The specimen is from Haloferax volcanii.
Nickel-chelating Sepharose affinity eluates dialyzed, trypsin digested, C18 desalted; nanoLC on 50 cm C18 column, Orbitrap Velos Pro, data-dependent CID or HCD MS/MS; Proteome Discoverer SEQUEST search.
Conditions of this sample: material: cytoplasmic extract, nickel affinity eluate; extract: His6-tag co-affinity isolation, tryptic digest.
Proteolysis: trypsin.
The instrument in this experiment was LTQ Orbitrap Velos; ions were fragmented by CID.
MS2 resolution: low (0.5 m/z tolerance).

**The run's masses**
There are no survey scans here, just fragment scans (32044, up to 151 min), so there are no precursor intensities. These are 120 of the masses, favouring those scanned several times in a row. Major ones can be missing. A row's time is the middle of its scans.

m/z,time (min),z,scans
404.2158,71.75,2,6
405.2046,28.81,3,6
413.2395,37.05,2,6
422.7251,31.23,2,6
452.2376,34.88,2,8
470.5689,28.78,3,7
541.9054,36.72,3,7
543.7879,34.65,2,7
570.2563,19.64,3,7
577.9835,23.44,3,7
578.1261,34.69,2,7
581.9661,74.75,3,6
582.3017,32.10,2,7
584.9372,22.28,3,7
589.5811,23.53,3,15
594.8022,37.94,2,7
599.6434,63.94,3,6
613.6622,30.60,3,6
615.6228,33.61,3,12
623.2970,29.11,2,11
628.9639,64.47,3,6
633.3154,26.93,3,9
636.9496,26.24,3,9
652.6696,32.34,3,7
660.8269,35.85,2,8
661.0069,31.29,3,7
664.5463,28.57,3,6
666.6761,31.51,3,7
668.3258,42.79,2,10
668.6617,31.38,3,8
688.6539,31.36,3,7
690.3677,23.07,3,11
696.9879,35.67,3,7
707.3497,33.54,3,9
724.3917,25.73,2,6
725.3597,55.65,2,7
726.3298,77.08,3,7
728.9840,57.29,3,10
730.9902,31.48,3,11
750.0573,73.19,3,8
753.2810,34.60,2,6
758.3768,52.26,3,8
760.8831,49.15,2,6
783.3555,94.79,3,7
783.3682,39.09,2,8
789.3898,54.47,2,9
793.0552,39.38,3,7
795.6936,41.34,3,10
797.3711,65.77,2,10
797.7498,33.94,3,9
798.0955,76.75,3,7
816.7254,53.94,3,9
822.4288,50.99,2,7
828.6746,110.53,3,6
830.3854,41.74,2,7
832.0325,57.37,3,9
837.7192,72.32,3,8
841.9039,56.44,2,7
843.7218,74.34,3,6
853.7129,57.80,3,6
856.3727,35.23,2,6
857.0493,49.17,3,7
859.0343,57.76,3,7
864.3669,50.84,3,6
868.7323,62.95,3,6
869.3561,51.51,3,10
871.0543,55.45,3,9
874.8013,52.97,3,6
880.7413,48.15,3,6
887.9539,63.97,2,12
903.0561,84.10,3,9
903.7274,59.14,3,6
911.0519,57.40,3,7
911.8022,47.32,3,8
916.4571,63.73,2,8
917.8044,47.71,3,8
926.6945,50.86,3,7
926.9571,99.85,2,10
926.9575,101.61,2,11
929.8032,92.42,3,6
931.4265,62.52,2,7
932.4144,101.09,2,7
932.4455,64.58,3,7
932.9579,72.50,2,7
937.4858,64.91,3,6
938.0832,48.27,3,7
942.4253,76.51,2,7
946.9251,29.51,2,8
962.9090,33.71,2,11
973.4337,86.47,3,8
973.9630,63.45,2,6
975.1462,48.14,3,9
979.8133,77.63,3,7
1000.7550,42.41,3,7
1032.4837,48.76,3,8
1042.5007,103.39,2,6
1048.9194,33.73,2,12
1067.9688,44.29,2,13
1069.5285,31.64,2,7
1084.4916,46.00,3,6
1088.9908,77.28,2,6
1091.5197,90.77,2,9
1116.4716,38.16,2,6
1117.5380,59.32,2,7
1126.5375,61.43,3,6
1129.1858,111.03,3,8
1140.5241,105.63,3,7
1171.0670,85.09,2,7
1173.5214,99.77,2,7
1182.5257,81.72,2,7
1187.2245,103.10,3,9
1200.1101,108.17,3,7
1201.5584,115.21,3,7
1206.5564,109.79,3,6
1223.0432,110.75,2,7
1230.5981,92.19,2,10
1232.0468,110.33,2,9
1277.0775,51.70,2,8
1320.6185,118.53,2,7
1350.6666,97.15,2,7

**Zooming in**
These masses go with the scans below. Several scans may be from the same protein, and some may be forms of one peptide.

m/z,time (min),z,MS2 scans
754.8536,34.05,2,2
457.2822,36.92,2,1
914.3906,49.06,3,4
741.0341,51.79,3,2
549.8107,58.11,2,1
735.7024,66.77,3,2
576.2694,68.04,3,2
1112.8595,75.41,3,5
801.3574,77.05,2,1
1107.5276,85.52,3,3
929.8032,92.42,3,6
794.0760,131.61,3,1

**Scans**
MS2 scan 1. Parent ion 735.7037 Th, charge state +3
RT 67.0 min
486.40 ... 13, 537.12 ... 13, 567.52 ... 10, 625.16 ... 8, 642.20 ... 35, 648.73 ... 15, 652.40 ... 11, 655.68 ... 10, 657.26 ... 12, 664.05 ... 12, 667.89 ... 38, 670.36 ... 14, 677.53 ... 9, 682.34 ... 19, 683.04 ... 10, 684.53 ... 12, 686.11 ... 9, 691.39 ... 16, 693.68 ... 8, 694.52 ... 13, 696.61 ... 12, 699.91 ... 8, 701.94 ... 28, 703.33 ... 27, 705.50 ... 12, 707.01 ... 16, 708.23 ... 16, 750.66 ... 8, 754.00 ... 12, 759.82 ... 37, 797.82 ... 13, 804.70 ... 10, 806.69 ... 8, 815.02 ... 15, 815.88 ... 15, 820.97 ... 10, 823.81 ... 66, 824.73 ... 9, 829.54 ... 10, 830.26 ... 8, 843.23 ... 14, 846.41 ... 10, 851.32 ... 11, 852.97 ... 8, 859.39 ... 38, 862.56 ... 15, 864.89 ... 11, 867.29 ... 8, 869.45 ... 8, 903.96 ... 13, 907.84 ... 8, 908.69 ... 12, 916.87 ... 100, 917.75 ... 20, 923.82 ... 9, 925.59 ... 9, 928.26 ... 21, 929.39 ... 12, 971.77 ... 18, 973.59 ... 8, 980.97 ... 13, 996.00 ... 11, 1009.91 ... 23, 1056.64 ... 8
Fragment ions: 537.12 = y11 2+, 759.82 = y15 2+, 823.81 = y16 2+, 859.39 = y17 2+, 916.87 = y18 2+
Rank 1: TSGQDAQSMNITAGKAVAEAVR
Confidence in the match: 0.90
Source protein: Thermosome subunit 1 (cct1, O30561)

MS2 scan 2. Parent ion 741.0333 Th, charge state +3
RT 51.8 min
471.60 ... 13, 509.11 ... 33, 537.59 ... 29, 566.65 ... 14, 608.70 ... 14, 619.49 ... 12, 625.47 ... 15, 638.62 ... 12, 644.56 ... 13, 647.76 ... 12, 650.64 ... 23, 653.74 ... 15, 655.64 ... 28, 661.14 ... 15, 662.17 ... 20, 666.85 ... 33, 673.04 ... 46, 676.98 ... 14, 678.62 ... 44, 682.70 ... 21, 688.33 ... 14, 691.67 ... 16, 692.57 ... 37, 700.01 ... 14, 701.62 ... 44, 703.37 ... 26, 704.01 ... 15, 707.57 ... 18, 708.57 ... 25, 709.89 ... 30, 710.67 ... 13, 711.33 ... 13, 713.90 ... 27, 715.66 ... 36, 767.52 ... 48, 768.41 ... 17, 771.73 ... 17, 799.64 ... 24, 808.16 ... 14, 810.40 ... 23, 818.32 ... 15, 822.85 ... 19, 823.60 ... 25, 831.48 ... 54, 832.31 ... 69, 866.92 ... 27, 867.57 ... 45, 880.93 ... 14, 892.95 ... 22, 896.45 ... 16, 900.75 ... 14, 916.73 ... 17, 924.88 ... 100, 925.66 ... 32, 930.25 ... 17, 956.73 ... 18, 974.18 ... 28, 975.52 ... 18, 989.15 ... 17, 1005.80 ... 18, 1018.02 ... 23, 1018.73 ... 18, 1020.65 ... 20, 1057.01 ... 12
Relative to scan 1, this peptide measures about 15.99 Da heavier. Moved by the same mass, divided by the ion's charge: scan 1's y15 2+ to 767.52, y16 2+ to 831.48, y17 2+ to 866.92, y18 2+ to 924.88.
Fragment ions: 644.56 = y6, 650.64 = y13 2+, 767.52 = y15 2+, 831.48 = y16 2+, 866.92 = y17 2+, 924.88 = y18 2+, 678.62 = y20 3+, 688.33 = b7
Rank 1: TSGQDAQSM[Oxidation]NITAGKAVAEAVR
Confidence in the match: 0.90
Source protein: Thermosome subunit 1 (cct1, O30561)

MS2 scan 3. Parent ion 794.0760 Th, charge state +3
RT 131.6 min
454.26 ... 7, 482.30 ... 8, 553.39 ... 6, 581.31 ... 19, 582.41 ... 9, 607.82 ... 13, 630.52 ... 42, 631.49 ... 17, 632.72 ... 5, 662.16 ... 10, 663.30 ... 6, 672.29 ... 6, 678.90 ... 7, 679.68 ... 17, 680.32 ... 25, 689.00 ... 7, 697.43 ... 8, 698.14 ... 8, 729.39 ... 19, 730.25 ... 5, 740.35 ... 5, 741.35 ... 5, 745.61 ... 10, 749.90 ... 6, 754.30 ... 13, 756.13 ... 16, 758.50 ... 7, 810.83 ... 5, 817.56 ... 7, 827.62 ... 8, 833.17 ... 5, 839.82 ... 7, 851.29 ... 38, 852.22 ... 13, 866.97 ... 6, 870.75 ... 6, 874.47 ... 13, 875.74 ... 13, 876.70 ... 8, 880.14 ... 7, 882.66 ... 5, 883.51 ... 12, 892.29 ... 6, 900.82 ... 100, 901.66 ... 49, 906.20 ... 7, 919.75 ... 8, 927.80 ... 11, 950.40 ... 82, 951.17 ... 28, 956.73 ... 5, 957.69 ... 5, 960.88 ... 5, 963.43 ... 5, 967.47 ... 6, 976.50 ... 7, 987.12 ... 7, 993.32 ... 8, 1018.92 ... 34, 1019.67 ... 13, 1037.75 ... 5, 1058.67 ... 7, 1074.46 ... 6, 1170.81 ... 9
Fragment ions: 630.52 = y6, 874.47 = y8, 1058.67 = y10, 607.82 = y11 2+, 729.39 = y13 2+, 851.29 = y15 2+, 900.82 = y16 2+, 950.40 = y17 2+, 1018.92 = y18 2+, 679.68 = y18 3+, 756.13 = y20 3+, 482.30 = b5, 581.31 = b6, 680.32 = b7, 662.16 = b12 2+, 697.43 = b13 2+, 754.30 = b14 2+, 919.75 = b17 2+, 745.61 = y7 or b14-NH3 2+, 582.41 = b6 isotope, 631.49 = y6 isotope
Rank 1: GGTEHVVDELERAIEDSLGVVR
Confidence in the match: 0.99
Source protein: Thermosome subunit 1 (cct1, O30561)

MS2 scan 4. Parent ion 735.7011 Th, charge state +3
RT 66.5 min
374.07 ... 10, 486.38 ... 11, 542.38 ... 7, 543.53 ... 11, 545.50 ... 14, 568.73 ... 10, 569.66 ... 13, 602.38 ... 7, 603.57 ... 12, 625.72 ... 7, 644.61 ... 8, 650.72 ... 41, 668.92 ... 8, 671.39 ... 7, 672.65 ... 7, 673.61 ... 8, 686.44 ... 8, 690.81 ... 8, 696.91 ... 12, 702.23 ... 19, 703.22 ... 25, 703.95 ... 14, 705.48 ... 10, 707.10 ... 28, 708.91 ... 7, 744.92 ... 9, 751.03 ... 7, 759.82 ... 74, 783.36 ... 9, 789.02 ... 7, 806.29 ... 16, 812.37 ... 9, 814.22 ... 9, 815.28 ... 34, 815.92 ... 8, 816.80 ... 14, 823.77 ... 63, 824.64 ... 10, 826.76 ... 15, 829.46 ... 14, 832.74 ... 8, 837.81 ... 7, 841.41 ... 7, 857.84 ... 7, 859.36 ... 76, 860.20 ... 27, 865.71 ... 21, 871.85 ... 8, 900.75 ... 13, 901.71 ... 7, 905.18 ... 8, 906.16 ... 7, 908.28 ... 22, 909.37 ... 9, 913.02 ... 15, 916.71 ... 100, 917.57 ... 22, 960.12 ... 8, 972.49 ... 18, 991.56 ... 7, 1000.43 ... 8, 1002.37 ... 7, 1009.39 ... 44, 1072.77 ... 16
The same precursor as scan 1 and at about the same time. Recurring here: that scan's y15 2+, y16 2+, y17 2+ and y18 2+.
Fragment ions: 545.50 = y5, 644.61 = y6, 900.75 = y9, 1072.77 = y11, 650.72 = y13 2+, 759.82 = y15 2+, 823.77 = y16 2+, 859.36 = y17 2+, 916.71 = y18 2+, 1009.39 = y20 2+, 542.38 = b6-H2O, 671.39 = b7-NH3, 901.71 = y9 isotope
Rank 1: TSGQDAQSMNITAGKAVAEAVR
Confidence in the match: 0.99
Source protein: Thermosome subunit 1 (cct1, O30561)

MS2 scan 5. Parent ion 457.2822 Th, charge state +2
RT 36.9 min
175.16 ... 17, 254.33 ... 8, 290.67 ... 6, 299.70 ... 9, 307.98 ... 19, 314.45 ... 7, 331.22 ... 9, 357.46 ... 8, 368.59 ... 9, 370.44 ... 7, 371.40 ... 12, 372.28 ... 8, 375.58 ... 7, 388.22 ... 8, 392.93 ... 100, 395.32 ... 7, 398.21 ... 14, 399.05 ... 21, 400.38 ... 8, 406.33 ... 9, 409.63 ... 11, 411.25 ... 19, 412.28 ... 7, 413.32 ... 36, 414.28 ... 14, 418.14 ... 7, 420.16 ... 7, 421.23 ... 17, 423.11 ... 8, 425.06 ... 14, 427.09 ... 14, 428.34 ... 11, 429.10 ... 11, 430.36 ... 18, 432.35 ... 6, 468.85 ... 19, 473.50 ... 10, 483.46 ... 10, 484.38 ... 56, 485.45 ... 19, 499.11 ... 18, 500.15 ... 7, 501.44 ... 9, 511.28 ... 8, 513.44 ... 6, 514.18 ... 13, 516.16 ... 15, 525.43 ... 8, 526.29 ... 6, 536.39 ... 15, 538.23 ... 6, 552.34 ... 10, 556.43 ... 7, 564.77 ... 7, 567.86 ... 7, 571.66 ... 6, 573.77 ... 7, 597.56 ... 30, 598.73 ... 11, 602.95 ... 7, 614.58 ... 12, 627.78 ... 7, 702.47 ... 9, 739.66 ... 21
Fragment ions: 175.16 = y1, 331.22 = y2, 430.36 = y3, 501.44 = y4, 614.58 = y5, 307.98 = y5 2+, 392.93 = y7 2+, 413.32 = b4, 484.38 = b5, 739.66 = b7, 395.32 = b4-H2O, 414.28 = b4 isotope, 485.45 = b5 isotope
Rank 1: EGILAVRR
Confidence in the match: 0.80
Lower-ranked matches: something unlisted (confidence 0.20)
Source protein: Thermosome subunit 1 (cct1, O30561), if the peptide is right

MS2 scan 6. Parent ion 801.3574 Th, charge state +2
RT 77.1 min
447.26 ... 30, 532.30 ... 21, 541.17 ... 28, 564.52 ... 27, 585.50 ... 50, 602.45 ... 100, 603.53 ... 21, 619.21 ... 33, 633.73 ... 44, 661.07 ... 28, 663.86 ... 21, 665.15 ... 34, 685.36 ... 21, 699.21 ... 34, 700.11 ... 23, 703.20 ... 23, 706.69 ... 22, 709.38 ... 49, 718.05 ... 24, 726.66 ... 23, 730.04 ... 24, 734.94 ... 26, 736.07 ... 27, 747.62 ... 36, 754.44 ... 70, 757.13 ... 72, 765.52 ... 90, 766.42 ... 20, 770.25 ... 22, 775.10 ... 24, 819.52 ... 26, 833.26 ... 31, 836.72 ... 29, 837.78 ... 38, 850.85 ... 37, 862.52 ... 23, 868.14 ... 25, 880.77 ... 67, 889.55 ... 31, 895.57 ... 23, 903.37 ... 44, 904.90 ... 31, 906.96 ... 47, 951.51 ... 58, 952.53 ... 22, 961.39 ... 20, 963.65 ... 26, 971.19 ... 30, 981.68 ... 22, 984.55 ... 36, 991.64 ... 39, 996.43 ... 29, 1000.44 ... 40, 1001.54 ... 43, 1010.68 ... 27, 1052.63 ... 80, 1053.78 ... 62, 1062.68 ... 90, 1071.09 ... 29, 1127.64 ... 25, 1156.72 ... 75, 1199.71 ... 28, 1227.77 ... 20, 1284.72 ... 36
Fragment ions: 602.45 = y6, 765.52 = y7, 836.72 = y8, 951.51 = y9, 1052.63 = y10, 1199.71 = y11, 1000.44 = b9, 1156.72 = b10, 1227.77 = b11, 1284.72 = b12, 532.30 = b5-H2O, 819.52 = b8-H2O or y8-NH3, 603.53 = y6 isotope, 952.53 = y9 isotope, 1053.78 = y10 isotope
Rank 1: TADDFTDAYRAGIDA
Confidence in the match: 0.99
Source protein: DNA-directed RNA polymerase subunit Rpo11 (rpo11, A0A558GFH2)

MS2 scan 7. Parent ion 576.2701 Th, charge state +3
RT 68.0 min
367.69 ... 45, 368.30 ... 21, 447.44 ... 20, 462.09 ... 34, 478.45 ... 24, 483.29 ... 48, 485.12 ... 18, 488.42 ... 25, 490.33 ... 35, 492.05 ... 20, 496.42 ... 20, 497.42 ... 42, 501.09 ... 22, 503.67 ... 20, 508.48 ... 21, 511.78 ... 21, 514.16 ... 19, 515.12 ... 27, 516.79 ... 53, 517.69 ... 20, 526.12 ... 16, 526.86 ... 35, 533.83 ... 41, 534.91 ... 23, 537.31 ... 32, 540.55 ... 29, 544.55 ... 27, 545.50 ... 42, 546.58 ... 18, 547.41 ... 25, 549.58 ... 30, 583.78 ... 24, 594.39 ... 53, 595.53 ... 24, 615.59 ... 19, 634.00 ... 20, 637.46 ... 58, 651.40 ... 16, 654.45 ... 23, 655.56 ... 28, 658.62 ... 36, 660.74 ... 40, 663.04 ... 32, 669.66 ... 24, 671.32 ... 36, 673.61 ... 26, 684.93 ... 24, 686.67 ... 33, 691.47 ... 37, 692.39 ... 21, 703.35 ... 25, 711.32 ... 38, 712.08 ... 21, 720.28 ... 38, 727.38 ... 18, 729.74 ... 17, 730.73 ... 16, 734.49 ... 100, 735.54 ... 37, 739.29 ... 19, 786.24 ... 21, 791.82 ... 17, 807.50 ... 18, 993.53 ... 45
Fragment ions: 490.33 = y4, 637.46 = y5, 734.49 = y6, 462.09 = b8 2+, 993.53 = b9, 497.42 = b9 2+, 735.54 = y6 isotope
Rank 1: TDKEGFDEAPFEVSR
Confidence in the match: 0.90
Source protein: Uncharacterized protein (JK351_06105, A0A8T5CYA3)

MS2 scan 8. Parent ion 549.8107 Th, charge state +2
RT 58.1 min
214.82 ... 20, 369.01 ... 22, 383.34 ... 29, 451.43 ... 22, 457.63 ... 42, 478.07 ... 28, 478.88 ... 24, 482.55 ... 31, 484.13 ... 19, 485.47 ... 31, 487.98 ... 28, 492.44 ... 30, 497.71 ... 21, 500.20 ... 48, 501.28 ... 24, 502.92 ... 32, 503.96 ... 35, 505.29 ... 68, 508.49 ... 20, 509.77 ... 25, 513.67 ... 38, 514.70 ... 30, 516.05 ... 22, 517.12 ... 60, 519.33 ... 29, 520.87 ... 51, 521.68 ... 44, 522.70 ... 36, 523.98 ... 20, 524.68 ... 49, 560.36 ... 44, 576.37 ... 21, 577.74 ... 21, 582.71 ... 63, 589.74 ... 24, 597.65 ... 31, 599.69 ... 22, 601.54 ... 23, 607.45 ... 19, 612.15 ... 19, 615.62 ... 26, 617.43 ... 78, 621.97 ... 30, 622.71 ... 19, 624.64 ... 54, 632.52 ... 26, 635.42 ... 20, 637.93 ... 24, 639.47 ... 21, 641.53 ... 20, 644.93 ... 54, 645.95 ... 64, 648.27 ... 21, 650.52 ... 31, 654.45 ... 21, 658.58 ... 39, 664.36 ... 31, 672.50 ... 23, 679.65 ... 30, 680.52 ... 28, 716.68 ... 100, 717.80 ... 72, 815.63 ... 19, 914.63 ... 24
Fragment ions: 617.43 = y5, 716.68 = y6, 815.63 = y7, 914.63 = y8, 383.34 = b4, 482.55 = b5
Rank 1: ALVVVSPEER
Confidence in the match: 0.60
Lower-ranked matches: something unlisted (confidence 0.40)
Source protein: Universal stress protein (FQA18_07885, A0A558GBQ6), if the peptide is right

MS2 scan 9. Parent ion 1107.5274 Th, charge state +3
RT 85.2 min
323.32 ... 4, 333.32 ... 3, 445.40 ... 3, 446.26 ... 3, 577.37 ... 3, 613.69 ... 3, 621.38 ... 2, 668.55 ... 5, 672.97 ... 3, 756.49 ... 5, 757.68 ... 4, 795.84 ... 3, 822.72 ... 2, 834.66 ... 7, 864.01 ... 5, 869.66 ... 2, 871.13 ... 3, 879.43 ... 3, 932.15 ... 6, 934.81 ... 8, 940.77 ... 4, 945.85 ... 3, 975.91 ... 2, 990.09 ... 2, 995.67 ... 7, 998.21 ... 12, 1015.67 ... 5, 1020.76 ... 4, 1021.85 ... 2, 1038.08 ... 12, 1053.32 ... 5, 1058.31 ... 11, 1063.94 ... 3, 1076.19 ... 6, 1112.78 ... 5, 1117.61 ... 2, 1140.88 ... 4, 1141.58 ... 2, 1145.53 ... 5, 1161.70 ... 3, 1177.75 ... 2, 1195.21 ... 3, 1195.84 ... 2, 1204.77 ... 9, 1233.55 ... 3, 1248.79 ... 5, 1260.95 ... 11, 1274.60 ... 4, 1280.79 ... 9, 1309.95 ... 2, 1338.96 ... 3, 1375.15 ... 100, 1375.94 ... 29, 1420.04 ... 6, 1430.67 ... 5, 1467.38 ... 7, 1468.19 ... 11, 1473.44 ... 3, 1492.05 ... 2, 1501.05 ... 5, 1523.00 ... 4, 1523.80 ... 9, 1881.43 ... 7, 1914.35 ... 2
Fragment ions: 940.77 = y18 2+, 998.21 = y19 2+, 1260.95 = y24 2+, 1375.15 = y26 2+, 1467.38 = y28 2+, 1473.44 = b27 2+, 1523.80 = b28 2+, 1117.61 = y11-H2O, 1058.31 = y30-NH3 3+ or y30-H2O 3+
Rank 1: MQQGQPMIILGEDSQRTSGQDAQSMNITAGK
Confidence in the match: 0.90
Source protein: Thermosome subunit 1 (cct1, O30561)

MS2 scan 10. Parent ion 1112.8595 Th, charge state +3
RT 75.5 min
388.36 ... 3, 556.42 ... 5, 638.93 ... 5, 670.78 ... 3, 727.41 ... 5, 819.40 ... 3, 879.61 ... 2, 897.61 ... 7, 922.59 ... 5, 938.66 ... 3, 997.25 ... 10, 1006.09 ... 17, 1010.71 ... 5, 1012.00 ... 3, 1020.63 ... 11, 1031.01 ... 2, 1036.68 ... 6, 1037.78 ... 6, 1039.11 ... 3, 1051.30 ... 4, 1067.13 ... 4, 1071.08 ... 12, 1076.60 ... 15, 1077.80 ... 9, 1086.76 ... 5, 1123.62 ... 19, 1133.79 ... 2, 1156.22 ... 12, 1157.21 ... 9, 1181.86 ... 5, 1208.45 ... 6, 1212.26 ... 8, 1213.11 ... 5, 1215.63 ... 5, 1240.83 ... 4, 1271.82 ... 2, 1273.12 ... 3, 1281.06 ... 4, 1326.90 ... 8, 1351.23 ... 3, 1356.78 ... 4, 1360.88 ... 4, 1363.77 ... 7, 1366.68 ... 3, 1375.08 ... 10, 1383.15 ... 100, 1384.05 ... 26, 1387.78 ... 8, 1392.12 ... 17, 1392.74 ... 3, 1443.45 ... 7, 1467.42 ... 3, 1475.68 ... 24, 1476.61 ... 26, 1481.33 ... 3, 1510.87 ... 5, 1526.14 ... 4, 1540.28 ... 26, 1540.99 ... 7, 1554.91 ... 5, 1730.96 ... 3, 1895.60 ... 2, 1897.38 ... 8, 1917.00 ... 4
Against scan 9, the neutral mass is about 16.00 Da heavier. Moved by the same mass, divided by the ion's charge: that scan's b27 2+ to 1481.33, y19 2+ to 1006.09, y26 2+ to 1383.15, y28 2+ to 1475.68.
Fragment ions: 1036.68 = y10, 1006.09 = y19 2+, 1212.26 = y23 2+, 1383.15 = y26 2+, 1475.68 = y28 2+, 388.36 = b3, 1326.90 = b12, 1481.33 = b27 2+, 819.40 = y8-H2O, 997.25 = y19-H2O 2+, 1123.62 = b10-NH3, 1020.63 = b19-H2O 2+ or y29-H2O 3+
Rank 1: MQQGQPMIILGEDSQRTSGQDAQSM[Oxidation]NITAGK
Confidence in the match: 0.85
Lower-ranked matches: something unlisted (confidence 0.15)
Source protein: Thermosome subunit 1 (cct1, O30561)

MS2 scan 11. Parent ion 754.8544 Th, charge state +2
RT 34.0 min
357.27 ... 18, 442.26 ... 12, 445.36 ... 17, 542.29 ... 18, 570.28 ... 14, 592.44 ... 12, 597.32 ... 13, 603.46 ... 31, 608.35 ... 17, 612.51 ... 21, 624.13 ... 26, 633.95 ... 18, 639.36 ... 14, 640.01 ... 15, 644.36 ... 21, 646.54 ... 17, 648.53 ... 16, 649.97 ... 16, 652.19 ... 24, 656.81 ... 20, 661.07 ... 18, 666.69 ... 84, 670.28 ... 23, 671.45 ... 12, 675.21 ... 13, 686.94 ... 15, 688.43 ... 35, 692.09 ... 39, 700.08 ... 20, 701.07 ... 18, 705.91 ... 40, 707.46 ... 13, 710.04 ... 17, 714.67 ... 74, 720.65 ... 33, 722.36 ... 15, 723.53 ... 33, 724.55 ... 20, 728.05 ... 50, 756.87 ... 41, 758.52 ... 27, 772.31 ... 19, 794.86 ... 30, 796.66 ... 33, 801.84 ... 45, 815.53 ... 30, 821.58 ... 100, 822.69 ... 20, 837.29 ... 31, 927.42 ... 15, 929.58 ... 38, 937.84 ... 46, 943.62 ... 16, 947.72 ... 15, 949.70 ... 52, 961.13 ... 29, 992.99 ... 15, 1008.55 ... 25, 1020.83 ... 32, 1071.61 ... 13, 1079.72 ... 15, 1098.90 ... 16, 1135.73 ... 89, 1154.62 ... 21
Fragment ions: 603.46 = y6, 821.58 = y8, 949.70 = y9, 1020.83 = y10, 1135.73 = y11, 661.07 = y13 2+, 688.43 = b7, 357.27 = b4-NH3, 542.29 = b6-H2O, 758.52 = b8-NH3, 822.69 = y8 isotope
Rank 1: TSGQDAQSMNITAGK
Confidence in the match: 0.90
Source protein: Thermosome subunit 1 (cct1, O30561)

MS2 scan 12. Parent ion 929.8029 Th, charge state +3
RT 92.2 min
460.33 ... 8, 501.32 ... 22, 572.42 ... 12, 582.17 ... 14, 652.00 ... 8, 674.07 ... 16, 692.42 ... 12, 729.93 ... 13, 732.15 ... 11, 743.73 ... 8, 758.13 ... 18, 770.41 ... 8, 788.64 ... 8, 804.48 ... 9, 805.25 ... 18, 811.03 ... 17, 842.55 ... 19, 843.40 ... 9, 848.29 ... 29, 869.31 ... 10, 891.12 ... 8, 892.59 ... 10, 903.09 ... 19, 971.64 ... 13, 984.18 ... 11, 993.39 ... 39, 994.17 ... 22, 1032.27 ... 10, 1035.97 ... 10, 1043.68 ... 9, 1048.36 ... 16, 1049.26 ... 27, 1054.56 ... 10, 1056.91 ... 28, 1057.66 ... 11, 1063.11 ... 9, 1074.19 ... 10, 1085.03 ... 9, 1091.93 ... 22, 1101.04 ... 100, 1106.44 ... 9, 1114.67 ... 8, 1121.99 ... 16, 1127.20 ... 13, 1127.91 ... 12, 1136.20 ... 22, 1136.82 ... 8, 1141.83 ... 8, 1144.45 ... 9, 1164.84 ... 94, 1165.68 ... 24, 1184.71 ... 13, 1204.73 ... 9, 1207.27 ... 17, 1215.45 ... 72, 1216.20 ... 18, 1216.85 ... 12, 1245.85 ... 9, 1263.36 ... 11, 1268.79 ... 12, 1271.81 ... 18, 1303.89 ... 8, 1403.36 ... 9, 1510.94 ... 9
Fragment ions: no ion series assigned
Rank 1: unassigned

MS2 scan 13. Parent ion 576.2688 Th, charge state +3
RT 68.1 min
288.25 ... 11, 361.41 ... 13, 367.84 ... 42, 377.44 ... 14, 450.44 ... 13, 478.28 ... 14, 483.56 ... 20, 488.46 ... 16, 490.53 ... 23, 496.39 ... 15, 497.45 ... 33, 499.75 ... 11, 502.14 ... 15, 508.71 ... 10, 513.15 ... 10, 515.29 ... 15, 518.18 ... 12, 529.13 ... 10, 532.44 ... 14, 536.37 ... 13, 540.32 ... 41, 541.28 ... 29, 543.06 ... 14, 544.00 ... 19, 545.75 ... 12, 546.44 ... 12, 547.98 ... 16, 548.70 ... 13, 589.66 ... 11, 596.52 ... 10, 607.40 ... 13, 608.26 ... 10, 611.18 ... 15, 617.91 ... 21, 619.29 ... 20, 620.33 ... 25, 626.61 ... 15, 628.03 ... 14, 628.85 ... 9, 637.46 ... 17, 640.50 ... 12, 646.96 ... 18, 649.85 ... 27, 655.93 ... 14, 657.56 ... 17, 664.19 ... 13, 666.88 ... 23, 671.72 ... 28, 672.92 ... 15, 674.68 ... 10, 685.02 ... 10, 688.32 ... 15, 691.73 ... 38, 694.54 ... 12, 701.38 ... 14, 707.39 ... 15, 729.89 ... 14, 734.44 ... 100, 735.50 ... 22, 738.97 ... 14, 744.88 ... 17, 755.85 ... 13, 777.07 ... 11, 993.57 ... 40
Same precursor as scan 7 and at about the same time. Recurring here: scan 7's b9, b9 2+, y4, y5 and y6.
Fragment ions: 361.41 = y3, 490.53 = y4, 637.46 = y5, 734.44 = y6, 367.84 = y6 2+, 691.73 = y12 2+, 993.57 = b9, 497.45 = b9 2+, 777.07 = b14 2+, 735.50 = y6 isotope
Rank 1: TDKEGFDEAPFEVSR
Confidence in the match: 0.99
Source protein: Uncharacterized protein (JK351_06105, A0A8T5CYA3)

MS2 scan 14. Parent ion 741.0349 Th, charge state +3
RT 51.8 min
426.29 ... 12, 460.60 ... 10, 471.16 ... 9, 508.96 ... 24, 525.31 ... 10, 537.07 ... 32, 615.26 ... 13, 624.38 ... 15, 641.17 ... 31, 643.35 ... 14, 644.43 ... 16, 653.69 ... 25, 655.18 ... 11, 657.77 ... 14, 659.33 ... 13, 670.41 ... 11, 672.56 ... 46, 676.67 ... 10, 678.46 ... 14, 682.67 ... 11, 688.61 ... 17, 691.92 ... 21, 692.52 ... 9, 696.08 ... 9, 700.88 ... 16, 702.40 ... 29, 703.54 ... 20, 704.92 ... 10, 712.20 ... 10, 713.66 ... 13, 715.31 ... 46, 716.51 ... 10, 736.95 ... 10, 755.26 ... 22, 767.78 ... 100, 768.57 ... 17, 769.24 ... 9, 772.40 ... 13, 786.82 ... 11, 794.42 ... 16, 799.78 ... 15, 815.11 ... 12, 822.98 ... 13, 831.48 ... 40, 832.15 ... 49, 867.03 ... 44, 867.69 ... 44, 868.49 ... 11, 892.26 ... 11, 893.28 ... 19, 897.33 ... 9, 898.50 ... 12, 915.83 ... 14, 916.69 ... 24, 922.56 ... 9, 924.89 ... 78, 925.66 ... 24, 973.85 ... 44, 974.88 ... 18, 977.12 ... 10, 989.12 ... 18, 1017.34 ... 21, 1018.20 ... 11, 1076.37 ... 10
Same precursor as scan 2 and at about the same time. Recurring here: that scan's y6, y15 2+, y16 2+, y17 2+ and y18 2+.
Fragment ions: 644.43 = y6, 715.31 = y7, 537.07 = y11 2+, 767.78 = y15 2+, 831.48 = y16 2+, 867.03 = y17 2+, 924.89 = y18 2+, 1017.34 = y20 2+, 471.16 = b5-H2O, 716.51 = y7 isotope
Rank 1: TSGQDAQSM[Oxidation]NITAGKAVAEAVR
Confidence in the match: 0.90
Source protein: Thermosome subunit 1 (cct1, O30561)

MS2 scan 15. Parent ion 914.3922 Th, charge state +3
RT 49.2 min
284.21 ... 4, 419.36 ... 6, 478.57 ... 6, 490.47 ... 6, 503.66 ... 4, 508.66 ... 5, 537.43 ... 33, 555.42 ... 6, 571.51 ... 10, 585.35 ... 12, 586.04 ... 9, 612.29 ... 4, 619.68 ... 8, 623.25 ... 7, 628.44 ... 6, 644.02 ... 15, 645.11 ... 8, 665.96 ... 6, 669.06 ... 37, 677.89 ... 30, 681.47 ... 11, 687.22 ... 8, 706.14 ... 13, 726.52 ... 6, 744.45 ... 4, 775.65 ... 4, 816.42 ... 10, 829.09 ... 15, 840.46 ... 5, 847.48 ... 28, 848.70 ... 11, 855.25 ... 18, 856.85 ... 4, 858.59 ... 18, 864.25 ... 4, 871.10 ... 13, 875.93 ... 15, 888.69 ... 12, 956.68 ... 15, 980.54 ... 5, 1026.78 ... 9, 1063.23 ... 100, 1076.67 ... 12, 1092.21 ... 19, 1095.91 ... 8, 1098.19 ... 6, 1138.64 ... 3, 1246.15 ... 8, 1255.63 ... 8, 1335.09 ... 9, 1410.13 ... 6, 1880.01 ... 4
Fragment ions: no ion series assigned
Rank 1: not identified

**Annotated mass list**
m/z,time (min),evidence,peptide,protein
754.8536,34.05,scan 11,TSGQDAQSMNITAGK,cct1
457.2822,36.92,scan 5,EGILAVRR (uncertain),"cct1, if the peptide is right"
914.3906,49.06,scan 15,unlabelled,-
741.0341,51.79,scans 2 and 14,TSGQDAQSM[Oxidation]NITAGKAVAEAVR,cct1
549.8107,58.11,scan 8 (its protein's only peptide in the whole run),ALVVVSPEER (uncertain),"Universal stress protein (A0A558GBQ6), if the peptide is right (rests on one peptide)"
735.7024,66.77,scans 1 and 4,TSGQDAQSMNITAGKAVAEAVR,cct1
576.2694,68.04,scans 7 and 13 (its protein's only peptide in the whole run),TDKEGFDEAPFEVSR,Uncharacterized protein (A0A8T5CYA3) (rests on one peptide)
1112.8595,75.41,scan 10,MQQGQPMIILGEDSQRTSGQDAQSM[Oxidation]NITAGK,cct1
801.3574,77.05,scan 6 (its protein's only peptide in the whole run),TADDFTDAYRAGIDA,rpo11 (rests on one peptide)
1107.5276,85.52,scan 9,MQQGQPMIILGEDSQRTSGQDAQSMNITAGK,cct1
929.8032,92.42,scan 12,unlabelled,-
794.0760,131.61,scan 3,GGTEHVVDELERAIEDSLGVVR,cct1

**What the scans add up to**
- Scans 1, 2, 3, 4, 9, 10, 11 and 14: 4 peptides of Thermosome subunit 1 (cct1, O30561). These scans cover residues 5-42 and 376-397 of its 560 residues. Scan 5 may belong here too.